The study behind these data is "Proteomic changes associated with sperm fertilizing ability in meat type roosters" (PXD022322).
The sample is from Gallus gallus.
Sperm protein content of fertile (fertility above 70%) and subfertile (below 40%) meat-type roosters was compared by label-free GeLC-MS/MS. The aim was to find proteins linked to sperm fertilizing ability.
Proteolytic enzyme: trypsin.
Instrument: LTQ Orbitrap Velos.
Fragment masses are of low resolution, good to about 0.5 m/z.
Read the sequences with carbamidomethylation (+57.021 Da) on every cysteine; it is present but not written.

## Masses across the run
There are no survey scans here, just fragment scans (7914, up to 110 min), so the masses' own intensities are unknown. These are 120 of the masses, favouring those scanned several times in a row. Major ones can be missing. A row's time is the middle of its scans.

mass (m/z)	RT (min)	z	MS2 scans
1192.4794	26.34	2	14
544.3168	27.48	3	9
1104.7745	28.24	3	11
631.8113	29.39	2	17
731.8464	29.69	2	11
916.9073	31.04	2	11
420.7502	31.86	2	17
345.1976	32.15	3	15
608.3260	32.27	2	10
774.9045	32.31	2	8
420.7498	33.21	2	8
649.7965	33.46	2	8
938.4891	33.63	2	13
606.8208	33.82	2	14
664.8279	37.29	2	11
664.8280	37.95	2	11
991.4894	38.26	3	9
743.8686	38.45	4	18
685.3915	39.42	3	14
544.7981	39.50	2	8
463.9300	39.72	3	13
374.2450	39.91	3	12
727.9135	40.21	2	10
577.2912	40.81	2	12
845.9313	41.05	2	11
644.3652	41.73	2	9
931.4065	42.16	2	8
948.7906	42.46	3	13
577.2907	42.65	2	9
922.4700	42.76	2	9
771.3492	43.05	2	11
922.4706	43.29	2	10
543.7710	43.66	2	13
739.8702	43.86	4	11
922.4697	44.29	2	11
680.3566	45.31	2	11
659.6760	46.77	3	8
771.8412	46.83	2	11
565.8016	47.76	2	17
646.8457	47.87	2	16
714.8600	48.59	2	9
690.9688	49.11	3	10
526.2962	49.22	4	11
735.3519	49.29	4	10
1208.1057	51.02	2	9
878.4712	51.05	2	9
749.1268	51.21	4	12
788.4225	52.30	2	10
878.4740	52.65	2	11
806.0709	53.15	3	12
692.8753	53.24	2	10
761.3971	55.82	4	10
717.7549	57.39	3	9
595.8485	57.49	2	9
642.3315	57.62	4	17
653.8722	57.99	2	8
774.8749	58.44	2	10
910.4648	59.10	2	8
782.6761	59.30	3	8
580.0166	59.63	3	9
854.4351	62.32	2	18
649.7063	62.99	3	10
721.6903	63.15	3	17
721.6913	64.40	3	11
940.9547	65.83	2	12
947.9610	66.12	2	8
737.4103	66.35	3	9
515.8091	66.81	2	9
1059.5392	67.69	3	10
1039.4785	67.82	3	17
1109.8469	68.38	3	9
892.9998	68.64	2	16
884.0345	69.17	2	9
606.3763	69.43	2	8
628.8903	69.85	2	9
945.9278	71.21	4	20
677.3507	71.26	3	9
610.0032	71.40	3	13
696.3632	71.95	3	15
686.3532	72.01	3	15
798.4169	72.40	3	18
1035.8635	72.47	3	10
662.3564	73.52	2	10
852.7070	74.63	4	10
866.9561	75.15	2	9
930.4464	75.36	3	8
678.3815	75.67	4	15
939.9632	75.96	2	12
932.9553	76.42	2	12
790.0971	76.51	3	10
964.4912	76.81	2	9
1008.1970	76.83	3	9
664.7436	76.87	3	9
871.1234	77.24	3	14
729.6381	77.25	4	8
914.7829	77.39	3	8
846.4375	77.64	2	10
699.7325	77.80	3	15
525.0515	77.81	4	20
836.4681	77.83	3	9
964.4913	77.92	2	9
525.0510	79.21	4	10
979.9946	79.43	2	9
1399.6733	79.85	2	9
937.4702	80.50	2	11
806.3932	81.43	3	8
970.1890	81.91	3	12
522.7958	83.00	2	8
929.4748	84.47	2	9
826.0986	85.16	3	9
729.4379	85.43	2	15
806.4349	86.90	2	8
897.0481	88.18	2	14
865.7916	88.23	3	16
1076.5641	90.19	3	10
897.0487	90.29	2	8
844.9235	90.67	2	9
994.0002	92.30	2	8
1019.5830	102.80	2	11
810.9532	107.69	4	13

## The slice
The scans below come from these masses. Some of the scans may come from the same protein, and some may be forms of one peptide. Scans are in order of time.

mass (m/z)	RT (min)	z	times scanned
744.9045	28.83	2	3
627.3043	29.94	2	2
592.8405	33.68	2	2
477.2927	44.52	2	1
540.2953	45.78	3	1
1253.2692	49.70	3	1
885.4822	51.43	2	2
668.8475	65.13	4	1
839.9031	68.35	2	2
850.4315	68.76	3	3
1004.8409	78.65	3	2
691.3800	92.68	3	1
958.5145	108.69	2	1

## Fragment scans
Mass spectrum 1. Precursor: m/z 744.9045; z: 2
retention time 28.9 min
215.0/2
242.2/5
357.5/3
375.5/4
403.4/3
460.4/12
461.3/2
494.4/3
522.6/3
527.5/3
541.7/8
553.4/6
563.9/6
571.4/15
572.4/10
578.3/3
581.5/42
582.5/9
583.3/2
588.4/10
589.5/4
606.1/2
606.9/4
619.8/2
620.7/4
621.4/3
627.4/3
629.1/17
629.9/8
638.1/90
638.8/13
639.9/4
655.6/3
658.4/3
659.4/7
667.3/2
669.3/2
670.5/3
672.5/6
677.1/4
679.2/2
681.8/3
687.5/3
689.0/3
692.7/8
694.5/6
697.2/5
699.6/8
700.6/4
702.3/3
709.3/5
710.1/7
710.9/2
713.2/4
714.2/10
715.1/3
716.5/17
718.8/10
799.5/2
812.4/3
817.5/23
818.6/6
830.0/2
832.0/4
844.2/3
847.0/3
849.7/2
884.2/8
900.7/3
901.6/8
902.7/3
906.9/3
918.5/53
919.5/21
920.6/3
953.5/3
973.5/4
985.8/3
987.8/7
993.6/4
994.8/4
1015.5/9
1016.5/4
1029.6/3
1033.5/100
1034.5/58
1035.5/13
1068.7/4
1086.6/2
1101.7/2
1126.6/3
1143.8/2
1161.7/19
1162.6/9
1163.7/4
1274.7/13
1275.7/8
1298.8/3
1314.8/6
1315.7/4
Shortlist:
1. TILKDTTQQGLDR [0.99]
Protein: Trifunctional enzyme subunit alpha, mitochondrial (HADHA, A0A8V0YB61)
Ion assignments:
y3 403.4
y4 460.4
y5 588.4
y6 716.5
y7 817.5
y8 918.5
y9 1033.5
y10 1161.7
y10 2+ 581.5
y11 1274.7
y11 2+ 638.1
b5 571.4
b6 672.5
b8 901.6
b9 1029.6
b10 1086.6
b12 1314.8
y7-H2O 799.5
y9-H2O 1015.5
y11-H2O 2+ 629.1
b5-H2O 553.4
y4 iso1 461.3
y5 iso1 589.5
y7 iso1 818.6
b8 iso1 902.7
y8 iso1 919.5
y9 iso1 1034.5
y10 iso1 1162.6
y11 iso1 1275.7
b12 iso1 1315.7

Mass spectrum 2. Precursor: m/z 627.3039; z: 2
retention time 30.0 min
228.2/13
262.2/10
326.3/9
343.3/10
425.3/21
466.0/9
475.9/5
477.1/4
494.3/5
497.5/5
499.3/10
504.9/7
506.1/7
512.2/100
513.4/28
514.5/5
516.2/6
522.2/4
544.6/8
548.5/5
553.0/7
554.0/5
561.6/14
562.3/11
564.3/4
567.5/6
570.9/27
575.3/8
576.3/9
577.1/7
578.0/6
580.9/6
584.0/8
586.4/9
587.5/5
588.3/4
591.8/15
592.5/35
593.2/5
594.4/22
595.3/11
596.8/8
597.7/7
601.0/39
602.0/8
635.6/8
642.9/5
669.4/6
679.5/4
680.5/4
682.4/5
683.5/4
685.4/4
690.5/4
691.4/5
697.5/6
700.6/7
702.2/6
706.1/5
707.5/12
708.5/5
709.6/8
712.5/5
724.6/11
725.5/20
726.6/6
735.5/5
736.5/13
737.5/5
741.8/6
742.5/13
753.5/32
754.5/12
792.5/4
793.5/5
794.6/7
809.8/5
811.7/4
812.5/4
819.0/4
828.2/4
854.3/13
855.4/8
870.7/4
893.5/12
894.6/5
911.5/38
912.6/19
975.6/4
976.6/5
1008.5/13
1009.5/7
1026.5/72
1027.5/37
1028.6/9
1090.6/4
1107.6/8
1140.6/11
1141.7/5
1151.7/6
Shortlist:
1. LNDGTQISYDK [0.99]
Protein: Apoptosis-inducing factor 1, mitochondrial (AIFM1, A0A8V0YWM3)
Ion assignments:
y2 262.2
y3 425.3
y4 512.2
y6 753.5
y8 911.5
y9 1026.5
y10 1140.6
y10 2+ 570.9
b2 228.2
b3 343.3
b7 742.5
b10 1107.6
y4-H2O 494.3
y6-H2O 735.5
y6-NH3 736.5
y8-H2O 893.5
b3-NH3 326.3
b8-NH3 812.5
b9-NH3 975.6
b10-NH3 1090.6
y4 iso1 513.4
y6-NH3 iso1 737.5
y6 iso1 754.5
y8 iso1 912.6
y9 iso1 1027.5
y10 iso1 1141.7

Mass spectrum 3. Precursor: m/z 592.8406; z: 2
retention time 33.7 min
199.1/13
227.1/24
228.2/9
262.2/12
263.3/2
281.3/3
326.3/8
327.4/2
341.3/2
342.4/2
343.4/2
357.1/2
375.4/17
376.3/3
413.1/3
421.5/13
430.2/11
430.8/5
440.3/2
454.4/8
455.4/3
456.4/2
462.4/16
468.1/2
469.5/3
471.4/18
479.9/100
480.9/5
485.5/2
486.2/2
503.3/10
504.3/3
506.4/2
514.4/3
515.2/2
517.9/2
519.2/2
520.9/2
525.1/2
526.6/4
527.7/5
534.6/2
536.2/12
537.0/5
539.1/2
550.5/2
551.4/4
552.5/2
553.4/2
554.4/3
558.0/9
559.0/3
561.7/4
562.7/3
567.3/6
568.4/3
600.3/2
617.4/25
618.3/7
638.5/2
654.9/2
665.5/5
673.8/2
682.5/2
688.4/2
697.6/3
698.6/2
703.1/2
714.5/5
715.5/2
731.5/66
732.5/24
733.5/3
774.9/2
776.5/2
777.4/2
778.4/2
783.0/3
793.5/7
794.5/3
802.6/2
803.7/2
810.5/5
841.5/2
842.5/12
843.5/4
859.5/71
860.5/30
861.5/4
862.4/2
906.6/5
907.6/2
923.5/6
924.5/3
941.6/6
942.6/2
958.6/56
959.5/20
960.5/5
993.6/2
Shortlist:
1. LLVQNNQLSR [0.99]
Protein: Leucine rich repeats and IQ motif containing 4 (LRRIQ4, A0A8V0YRH2)
Ion assignments:
y2 262.2
y3 375.4
y4 503.3
y5 617.4
y6 731.5
y7 859.5
y7 2+ 430.2
y8 958.6
y8 2+ 479.9
b2 227.1
b3 326.3
b4 454.4
b6 682.5
b7 810.5
b8 923.5
y5-NH3 600.3
y7-NH3 842.5
y7-H2O 2+ 421.5
b5-NH3 551.4
b6-NH3 665.5
b7-NH3 793.5
b8-NH3 906.6
b9-NH3 993.6
a2 199.1
y3 iso1 376.3
b4 iso1 455.4
y4 iso1 504.3
b5-NH3 iso1 552.5
y5 iso1 618.3
y6 iso1 732.5
b7-NH3 iso1 794.5
y7-NH3 iso1 843.5
y7 iso1 860.5
b8-NH3 iso1 907.6
b8 iso1 924.5
y8 iso1 959.5

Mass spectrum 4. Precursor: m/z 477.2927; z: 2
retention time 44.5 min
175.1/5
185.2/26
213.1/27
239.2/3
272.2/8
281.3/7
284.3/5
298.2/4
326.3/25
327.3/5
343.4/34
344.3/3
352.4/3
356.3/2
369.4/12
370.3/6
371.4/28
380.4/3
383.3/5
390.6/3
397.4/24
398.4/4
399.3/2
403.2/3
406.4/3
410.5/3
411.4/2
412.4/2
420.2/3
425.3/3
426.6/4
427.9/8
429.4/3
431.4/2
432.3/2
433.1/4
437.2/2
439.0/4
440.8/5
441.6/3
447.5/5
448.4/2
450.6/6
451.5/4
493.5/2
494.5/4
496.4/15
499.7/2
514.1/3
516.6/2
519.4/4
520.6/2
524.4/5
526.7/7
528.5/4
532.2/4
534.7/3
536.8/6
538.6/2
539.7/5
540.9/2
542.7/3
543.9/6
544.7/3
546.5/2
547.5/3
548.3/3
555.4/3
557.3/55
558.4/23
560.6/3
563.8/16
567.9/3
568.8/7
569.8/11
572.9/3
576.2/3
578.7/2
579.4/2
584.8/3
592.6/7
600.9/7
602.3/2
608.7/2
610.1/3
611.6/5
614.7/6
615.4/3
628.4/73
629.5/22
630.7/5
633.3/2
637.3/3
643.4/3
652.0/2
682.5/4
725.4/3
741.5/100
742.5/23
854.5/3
Shortlist:
1. VLLAVDAPR [0.99]
Protein: Insulin-degrading enzyme (IDE, A0A8V0ZI42)
Ion assignments:
y1 175.1
y2 272.2
y3 343.4
y5 557.3
y6 628.4
y7 741.5
y7 2+ 371.4
y8 2+ 427.9
b2 213.1
b3 326.3
b4 397.4
b5 496.4
b7 682.5
a2 185.2
a4 369.4
b4 iso1 398.4
y5 iso1 558.4
y6 iso1 629.5
y7 iso1 742.5

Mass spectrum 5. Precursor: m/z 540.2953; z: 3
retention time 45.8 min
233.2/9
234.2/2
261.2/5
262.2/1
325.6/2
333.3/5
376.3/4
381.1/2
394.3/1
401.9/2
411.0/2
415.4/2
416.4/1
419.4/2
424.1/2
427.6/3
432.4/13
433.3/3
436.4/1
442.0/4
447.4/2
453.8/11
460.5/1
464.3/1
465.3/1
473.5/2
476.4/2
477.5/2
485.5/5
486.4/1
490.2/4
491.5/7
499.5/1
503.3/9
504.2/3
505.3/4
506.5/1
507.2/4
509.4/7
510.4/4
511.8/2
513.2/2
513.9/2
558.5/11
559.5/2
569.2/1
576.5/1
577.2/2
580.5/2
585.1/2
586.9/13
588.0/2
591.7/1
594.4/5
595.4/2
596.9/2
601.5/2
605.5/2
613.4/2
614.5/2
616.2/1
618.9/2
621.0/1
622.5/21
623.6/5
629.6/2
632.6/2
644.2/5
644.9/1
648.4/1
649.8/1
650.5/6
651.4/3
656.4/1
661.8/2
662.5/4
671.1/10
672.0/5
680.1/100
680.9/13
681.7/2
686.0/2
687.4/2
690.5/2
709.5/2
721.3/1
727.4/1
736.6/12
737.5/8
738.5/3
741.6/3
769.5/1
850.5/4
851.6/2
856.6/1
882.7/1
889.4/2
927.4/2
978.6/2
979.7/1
Shortlist:
1. FLDAGHKLSFAVASR [0.99]
Protein: Protein disulfide-isomerase A3 (PDIA3, Q8JG64)
Ion assignments:
y3 333.3
y4 432.4
y5 503.3
y6 650.5
y8 850.5
y10 2+ 558.5
y11 2+ 586.9
y12 2+ 622.5
y13 2+ 680.1
y14 2+ 736.6
b2 261.2
b3 376.3
b4 447.4
b8 2+ 442.0
b11 2+ 594.4
a2 233.2
y13-H2O 2+ or b13-NH3 2+ 671.1
y4 iso1 433.3
y6 iso1 651.4
y8 iso1 851.6

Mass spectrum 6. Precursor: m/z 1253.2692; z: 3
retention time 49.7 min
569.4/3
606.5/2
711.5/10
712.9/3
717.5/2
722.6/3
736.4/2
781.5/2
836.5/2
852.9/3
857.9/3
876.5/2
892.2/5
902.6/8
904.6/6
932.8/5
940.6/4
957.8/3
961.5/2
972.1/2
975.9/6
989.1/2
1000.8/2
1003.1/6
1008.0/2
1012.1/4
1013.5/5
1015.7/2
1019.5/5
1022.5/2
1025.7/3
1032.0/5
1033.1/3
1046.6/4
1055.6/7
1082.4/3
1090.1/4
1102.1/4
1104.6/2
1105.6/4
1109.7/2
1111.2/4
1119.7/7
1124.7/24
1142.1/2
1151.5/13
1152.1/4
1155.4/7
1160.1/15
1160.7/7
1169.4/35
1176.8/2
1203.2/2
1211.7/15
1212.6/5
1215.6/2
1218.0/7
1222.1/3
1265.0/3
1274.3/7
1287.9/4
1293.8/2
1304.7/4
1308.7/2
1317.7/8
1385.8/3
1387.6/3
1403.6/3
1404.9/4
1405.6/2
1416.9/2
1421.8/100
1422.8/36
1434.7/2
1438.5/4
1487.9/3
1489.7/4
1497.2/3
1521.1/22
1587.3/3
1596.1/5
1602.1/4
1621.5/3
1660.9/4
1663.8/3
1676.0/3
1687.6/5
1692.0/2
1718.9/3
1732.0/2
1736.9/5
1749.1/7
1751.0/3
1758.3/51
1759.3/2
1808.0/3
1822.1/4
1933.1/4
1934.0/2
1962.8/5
Shortlist:
1. SATEQSGTGIRSESETEAEASEVPISPSSSPTPQVPK [0.90]
Protein: Apoptosis-inducing factor 1, mitochondrial (AIFM1, A0A8V0YWM3)
Ion assignments:
y9 940.6
y11 1124.7
y12 1211.7
y14 1421.8
y14 2+ 711.5
y15 1521.1
y17 1736.9
y18 1808.0
y32 2+ 1621.5
b13 1304.7
b23 2+ 1169.4
b25 2+ 1274.3
b26 2+ 1317.7
b35 2+ 1758.3
b18-H2O 2+ 902.6
b23-H2O 2+ 1160.1
y12 iso1 1212.6
y14 iso1 1422.8

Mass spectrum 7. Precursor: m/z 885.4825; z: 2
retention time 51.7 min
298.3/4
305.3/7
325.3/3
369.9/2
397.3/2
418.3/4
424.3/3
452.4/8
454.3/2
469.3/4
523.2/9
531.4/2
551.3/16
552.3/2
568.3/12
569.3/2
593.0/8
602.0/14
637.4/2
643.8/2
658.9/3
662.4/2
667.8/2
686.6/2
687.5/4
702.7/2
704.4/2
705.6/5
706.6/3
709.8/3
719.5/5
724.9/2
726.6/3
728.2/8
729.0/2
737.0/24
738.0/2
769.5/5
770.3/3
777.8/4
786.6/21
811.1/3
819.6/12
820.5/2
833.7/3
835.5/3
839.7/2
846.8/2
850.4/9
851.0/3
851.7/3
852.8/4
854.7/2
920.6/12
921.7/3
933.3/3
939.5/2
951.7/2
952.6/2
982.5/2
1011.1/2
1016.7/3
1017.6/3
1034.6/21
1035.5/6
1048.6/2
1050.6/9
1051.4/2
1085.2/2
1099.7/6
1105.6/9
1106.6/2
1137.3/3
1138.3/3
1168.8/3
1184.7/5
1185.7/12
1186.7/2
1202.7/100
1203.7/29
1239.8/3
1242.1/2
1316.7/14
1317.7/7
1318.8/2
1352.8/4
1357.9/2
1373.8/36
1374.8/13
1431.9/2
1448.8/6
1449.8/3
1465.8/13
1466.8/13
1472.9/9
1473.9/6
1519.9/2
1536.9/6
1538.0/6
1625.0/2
Shortlist: unassigned

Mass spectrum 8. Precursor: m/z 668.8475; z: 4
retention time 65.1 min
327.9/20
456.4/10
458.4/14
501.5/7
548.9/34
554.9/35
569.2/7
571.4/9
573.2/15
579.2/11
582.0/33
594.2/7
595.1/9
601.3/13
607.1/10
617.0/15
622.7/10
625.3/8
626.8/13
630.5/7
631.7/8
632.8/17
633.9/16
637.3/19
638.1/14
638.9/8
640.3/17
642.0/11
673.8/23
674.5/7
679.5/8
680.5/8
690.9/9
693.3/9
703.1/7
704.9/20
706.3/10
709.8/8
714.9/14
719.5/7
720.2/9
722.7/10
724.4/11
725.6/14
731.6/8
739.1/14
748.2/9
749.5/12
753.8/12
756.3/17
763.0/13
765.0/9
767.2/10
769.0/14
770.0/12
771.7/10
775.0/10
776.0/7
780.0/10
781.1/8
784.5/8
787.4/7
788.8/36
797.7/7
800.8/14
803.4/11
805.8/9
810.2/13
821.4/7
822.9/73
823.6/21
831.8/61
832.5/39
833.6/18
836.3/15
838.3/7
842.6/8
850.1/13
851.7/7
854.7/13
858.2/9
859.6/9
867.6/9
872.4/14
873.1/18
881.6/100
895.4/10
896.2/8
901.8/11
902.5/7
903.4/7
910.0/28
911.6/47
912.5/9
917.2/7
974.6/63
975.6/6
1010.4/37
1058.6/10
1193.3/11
Shortlist:
1. KTFGHELSEFGLDNSVGEAPVVAIR [0.99]
Protein: Protein disulfide-isomerase A3 (PDIA3, Q8JG64)
Ion assignments:
y4 458.4
y6 2+ 327.9
y7 725.6
y8 854.7
y9 911.6
b5 571.4
b13 2+ 731.6
b14 2+ 788.8
b15 2+ 831.8
b15 3+ 554.9
b16 2+ 881.6
b17 2+ 910.0
b18 2+ 974.6
b20 2+ 1058.6
b23 2+ 1193.3
b12 2+ or b19 3+ 673.8
y16 2+ or b15-H2O 2+ 822.9
b19 2+ or y10 1010.4
y9 iso1 912.5

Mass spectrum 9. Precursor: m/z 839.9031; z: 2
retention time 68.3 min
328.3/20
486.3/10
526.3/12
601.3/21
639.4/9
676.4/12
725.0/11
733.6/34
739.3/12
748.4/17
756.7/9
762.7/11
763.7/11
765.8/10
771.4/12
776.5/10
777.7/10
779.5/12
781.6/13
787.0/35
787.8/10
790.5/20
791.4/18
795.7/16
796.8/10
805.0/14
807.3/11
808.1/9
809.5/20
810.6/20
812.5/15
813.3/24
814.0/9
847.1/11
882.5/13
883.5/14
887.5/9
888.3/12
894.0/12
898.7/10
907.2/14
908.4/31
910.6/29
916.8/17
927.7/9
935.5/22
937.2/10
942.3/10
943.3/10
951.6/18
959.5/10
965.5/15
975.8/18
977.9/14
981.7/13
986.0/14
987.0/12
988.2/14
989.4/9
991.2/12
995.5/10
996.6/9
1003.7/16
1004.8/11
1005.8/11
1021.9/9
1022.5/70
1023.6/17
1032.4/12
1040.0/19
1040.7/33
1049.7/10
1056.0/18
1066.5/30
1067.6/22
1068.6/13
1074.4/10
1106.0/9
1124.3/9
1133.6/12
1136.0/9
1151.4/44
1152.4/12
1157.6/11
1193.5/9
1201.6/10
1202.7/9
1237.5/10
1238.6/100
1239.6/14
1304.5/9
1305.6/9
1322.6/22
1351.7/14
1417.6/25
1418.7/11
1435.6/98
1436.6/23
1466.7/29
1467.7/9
Shortlist:
1. VLDLSENCFDEIPK [0.99]
Protein: Leucine rich repeats and IQ motif containing 4 (LRRIQ4, A0A8V0YRH2)
Ion assignments:
y4 486.3
y5 601.3
y6 748.4
y7 908.4
y8 1022.5
y9 1151.4
y10 1238.6
y11 1351.7
y11 2+ 676.4
y12 1466.7
y12 2+ 733.6
y13 2+ 790.5
b3 328.3
b7 771.4
b10 1193.5
b11 1322.6
b12 1435.6
b6-H2O 639.4
b12-H2O 1417.6
y8 iso1 1023.6
y9 iso1 1152.4
y10 iso1 1239.6
b12-H2O iso1 1418.7
b12 iso1 1436.6
y12 iso1 1467.7

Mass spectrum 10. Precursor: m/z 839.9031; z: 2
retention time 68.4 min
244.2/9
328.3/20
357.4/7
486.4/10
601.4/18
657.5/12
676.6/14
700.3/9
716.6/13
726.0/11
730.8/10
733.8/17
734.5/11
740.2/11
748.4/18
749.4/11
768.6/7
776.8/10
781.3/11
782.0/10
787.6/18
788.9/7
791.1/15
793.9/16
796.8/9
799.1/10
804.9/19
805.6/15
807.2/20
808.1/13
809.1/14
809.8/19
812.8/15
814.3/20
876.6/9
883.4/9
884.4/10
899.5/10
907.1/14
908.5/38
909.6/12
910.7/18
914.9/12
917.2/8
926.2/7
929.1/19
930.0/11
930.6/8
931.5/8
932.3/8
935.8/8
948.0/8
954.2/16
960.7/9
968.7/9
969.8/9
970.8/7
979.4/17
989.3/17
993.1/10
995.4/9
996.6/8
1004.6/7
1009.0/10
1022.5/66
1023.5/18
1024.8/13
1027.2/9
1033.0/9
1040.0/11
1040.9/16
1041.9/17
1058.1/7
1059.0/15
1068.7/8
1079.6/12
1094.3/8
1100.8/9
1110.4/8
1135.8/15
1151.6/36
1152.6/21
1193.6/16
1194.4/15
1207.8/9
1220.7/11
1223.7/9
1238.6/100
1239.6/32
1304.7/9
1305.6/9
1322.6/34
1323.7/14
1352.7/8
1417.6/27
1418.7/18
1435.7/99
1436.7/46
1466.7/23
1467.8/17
The same precursor as scan 9 and at about the same time. The peaks in common include scan 9's y5, y6, y7, y8, y9, y10, y12 and y12 2+.
Shortlist:
1. VLDLSENCFDEIPK [0.99]
Protein: Leucine rich repeats and IQ motif containing 4 (LRRIQ4, A0A8V0YRH2)
Ion assignments:
y2 244.2
y3 357.4
y4 486.4
y5 601.4
y6 748.4
y7 908.5
y8 1022.5
y9 1151.6
y10 1238.6
y12 1466.7
y12 2+ 733.8
b3 328.3
b6 657.5
b8 931.5
b10 1193.6
b11 1322.6
b12 1435.7
y8-H2O 1004.6
b11-NH3 1305.6
y6 iso1 749.4
y7 iso1 909.6
y8 iso1 1023.5
y9 iso1 1152.6
y10 iso1 1239.6
b11 iso1 1323.7
b12 iso1 1436.7
y12 iso1 1467.8

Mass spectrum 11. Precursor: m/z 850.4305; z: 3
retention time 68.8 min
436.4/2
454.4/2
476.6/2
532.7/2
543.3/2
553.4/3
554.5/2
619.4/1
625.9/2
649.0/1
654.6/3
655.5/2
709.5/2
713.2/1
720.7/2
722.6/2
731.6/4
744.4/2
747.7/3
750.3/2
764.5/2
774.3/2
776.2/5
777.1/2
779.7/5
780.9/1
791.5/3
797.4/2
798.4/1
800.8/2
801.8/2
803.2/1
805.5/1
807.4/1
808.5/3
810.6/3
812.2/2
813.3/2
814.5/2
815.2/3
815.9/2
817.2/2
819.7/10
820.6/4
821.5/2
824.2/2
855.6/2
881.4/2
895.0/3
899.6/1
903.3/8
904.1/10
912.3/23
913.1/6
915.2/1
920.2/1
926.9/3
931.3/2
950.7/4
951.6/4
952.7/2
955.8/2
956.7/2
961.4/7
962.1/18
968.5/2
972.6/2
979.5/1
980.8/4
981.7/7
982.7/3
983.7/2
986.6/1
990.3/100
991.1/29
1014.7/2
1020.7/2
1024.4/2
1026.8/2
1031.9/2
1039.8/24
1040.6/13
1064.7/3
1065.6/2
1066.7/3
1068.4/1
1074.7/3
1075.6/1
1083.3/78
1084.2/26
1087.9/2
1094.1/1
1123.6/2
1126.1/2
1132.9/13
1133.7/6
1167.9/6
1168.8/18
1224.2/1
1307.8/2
Shortlist:
1. LTAVSVGVQGSGWGWLGYNKEQGR [0.99]
Protein: Superoxide dismutase (SOD2, A0A8V0XLB9)
Ion assignments:
y6 731.6
y9 1064.7
y12 2+ 747.7
y13 2+ 776.2
y16 2+ 912.3
y18 2+ 990.3
y19 2+ 1039.8
y20 2+ 1083.3
y21 2+ 1132.9
b9 855.6
b5-H2O 454.4
b6-H2O 553.4
y14 2+ or b17-H2O 2+ 819.7
b6-H2O iso1 554.5

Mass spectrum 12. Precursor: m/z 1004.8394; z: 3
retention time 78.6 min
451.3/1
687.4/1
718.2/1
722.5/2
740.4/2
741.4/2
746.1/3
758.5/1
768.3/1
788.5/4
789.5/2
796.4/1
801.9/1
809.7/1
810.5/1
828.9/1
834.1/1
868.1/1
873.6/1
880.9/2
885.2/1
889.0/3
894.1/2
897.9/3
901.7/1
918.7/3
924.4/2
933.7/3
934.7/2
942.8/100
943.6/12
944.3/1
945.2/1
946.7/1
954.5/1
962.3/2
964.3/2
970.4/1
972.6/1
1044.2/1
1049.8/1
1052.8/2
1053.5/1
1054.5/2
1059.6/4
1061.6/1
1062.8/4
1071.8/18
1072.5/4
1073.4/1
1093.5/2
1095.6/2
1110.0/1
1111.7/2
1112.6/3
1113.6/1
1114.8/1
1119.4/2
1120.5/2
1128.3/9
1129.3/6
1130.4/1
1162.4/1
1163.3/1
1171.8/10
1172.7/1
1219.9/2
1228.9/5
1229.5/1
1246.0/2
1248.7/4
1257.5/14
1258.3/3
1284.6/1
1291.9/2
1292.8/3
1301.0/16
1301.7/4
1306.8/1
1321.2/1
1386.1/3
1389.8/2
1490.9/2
Shortlist:
1. ELGLSGNSLEEPPAQTGSWASLTHVYLR [0.99]
Protein: Leucine rich repeats and IQ motif containing 4 (LRRIQ4, A0A8V0YRH2)
Ion assignments:
y6 788.5
y9 1059.6
y12 1389.8
y13 2+ 746.1
y16 2+ 894.1
y17 2+ 942.8
y19 2+ 1071.8
y20 2+ 1128.3
y21 2+ 1171.8
y22 2+ 1228.9
y23 2+ 1257.5
y24 2+ 1301.0
y26 2+ 1386.1
y26 3+ 924.4
y17-H2O 2+ 933.7
b11-NH3 1112.6
y6 iso1 789.5
b11-NH3 iso1 1113.6

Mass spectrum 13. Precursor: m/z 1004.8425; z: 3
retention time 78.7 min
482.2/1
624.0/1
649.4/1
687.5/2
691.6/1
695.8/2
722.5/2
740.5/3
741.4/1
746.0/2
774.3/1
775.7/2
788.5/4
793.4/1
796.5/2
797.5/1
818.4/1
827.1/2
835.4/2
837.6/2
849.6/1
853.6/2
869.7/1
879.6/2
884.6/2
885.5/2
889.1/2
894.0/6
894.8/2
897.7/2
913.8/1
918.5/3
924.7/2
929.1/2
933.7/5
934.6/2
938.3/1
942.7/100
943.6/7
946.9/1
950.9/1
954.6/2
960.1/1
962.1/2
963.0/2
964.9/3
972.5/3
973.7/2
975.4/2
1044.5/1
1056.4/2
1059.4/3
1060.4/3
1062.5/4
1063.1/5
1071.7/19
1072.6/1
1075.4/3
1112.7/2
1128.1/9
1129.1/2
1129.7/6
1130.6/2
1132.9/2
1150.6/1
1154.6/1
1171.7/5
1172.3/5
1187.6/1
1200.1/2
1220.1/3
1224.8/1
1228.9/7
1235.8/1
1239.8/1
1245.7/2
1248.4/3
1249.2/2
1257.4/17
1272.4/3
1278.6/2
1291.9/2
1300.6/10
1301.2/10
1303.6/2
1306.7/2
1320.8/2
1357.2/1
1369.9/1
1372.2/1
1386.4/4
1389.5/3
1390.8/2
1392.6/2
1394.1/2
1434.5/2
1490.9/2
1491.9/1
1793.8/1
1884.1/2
Same precursor as scan 12 and at about the same time. Recurring here: that scan's y16 2+, y17 2+, y19 2+, y20 2+, y21 2+, y22 2+, y23 2+ and y24 2+.
Shortlist:
1. ELGLSGNSLEEPPAQTGSWASLTHVYLR [0.99]
Protein: Leucine rich repeats and IQ motif containing 4 (LRRIQ4, A0A8V0YRH2)
Ion assignments:
y5 687.5
y6 788.5
y9 1059.4
y12 1389.5
y13 2+ 746.0
y16 2+ 894.0
y17 2+ 942.7
y19 2+ 1071.7
y20 2+ 1128.1
y21 2+ 1171.7
y22 2+ 1228.9
y23 2+ 1257.4
y24 2+ 1300.6
y19-H2O 2+ 1062.5
b8-H2O 740.5
b13-NH3 1306.7
a10 972.5
b8-H2O iso1 741.4

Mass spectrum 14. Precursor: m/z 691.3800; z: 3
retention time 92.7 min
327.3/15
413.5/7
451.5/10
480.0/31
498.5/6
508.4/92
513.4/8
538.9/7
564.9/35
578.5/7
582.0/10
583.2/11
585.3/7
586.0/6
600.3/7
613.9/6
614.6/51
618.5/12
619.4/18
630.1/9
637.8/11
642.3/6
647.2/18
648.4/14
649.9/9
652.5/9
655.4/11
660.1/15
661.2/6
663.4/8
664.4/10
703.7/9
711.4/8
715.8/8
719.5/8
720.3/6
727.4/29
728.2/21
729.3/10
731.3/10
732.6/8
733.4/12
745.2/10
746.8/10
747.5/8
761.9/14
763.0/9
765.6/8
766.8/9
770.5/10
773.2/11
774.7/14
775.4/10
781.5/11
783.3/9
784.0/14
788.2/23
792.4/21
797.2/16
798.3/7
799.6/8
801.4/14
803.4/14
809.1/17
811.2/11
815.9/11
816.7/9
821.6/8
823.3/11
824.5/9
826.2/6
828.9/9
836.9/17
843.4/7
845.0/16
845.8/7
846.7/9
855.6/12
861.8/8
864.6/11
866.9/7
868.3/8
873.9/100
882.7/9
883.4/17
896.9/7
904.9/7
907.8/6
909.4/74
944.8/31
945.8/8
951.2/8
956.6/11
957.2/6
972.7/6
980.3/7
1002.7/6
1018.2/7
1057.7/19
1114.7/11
Shortlist:
1. [Acetyl]-AAAAYELLVLGGGSGGLAGARR [0.99]
Protein: Glutathione reductase (GSR, A0A8V0Y3H0)
Ion assignments:
y11 2+ 480.0
y12 2+ 508.4
y13 2+ 564.9
y14 2+ 614.6
y17 2+ 792.4
y18 2+ 873.9
y19 2+ 909.4
y20 2+ 944.8
y21 2+ 980.3
b4 327.3
b6 619.4
b7 732.6
b10 1057.7
b11 1114.7

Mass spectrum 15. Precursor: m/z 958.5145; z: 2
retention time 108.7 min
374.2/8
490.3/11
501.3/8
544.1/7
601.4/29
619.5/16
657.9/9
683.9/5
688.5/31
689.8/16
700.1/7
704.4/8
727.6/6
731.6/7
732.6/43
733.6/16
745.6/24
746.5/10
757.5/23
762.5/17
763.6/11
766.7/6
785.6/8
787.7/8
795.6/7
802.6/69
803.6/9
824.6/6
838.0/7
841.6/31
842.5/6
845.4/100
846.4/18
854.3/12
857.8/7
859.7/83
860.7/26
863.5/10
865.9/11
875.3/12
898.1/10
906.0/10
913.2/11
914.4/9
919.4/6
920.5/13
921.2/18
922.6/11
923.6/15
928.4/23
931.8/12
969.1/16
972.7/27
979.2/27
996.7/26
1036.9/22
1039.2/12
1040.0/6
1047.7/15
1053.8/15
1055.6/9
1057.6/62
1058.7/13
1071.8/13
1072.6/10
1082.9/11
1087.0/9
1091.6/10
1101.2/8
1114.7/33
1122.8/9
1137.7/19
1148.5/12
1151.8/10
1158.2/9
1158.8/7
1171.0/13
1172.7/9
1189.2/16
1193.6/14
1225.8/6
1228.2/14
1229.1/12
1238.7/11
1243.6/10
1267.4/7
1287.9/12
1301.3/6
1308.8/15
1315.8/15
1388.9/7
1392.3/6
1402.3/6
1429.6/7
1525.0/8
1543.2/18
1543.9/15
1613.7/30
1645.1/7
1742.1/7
Compared with scan 14, this peptide measures about 156.10 Da lighter. The peaks in common include scan 14's b6, b7, b10 and b11. Moved by the same mass, divided by the ion's charge: that scan's y18 2+ to 795.6 (y17 2+ here).
Shortlist:
1. [Acetyl]-AAAAYELLVLGGGSGGLAGAR [0.99]
Protein: Glutathione reductase (GSR, A0A8V0Y3H0)
Ion assignments:
y4 374.2
y8 688.5
y9 745.6
y10 802.6
y11 859.7
y12 972.7
y13 1071.8
y17 2+ 795.6
b5 490.3
b6 619.5
b7 732.6
b8 845.4
b10 1057.6
b11 1114.7
b14 1315.8
b16 1429.6
b20 1742.1
y9-H2O 727.6
y10-NH3 785.6
y13-H2O 1053.8
y19-H2O 2+ 857.8
b17-H2O 1525.0
a7 704.4
y7 or b6-H2O 601.4
b7 iso1 733.6
y9 iso1 746.5
y10 iso1 803.6
b8 iso1 846.4
y11 iso1 860.7
b10 iso1 1058.7
y13 iso1 1072.6

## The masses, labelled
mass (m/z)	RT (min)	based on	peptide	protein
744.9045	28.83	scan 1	TILKDTTQQGLDR	HADHA
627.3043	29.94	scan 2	LNDGTQISYDK	AIFM1
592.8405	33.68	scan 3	LLVQNNQLSR	LRRIQ4
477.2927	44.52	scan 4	VLLAVDAPR	IDE
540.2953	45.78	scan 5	FLDAGHKLSFAVASR	PDIA3
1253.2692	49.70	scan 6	SATEQSGTGIRSESETEAEASEVPISPSSSPTPQVPK	AIFM1
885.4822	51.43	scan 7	not assigned	-
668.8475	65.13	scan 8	KTFGHELSEFGLDNSVGEAPVVAIR	PDIA3
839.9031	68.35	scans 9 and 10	VLDLSENCFDEIPK	LRRIQ4
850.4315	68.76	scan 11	LTAVSVGVQGSGWGWLGYNKEQGR	SOD2
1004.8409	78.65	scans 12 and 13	ELGLSGNSLEEPPAQTGSWASLTHVYLR	LRRIQ4
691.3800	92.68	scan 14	[Acetyl]-AAAAYELLVLGGGSGGLAGARR	GSR
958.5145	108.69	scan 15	[Acetyl]-AAAAYELLVLGGGSGGLAGAR	GSR

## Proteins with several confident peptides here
- Scans 2 and 6: 2 peptides of Apoptosis-inducing factor 1, mitochondrial (AIFM1, A0A8V0YWM3). These scans cover residues 223-233 and 534-570 of its 628 residues.
- Scans 3, 9, 10, 12 and 13: 3 peptides of Leucine rich repeats and IQ motif containing 4 (LRRIQ4, A0A8V0YRH2). These scans cover residues 298-325, 344-357 and 482-491 of its 589 residues.
- Scans 5 and 8: 2 peptides of Protein disulfide-isomerase A3 (PDIA3, Q8JG64). These scans cover residues 288-327 of its 505 residues.
- Scans 14 and 15: 2 peptides of Glutathione reductase (GSR, A0A8V0Y3H0). These scans cover residues 2-23 of its 464 residues.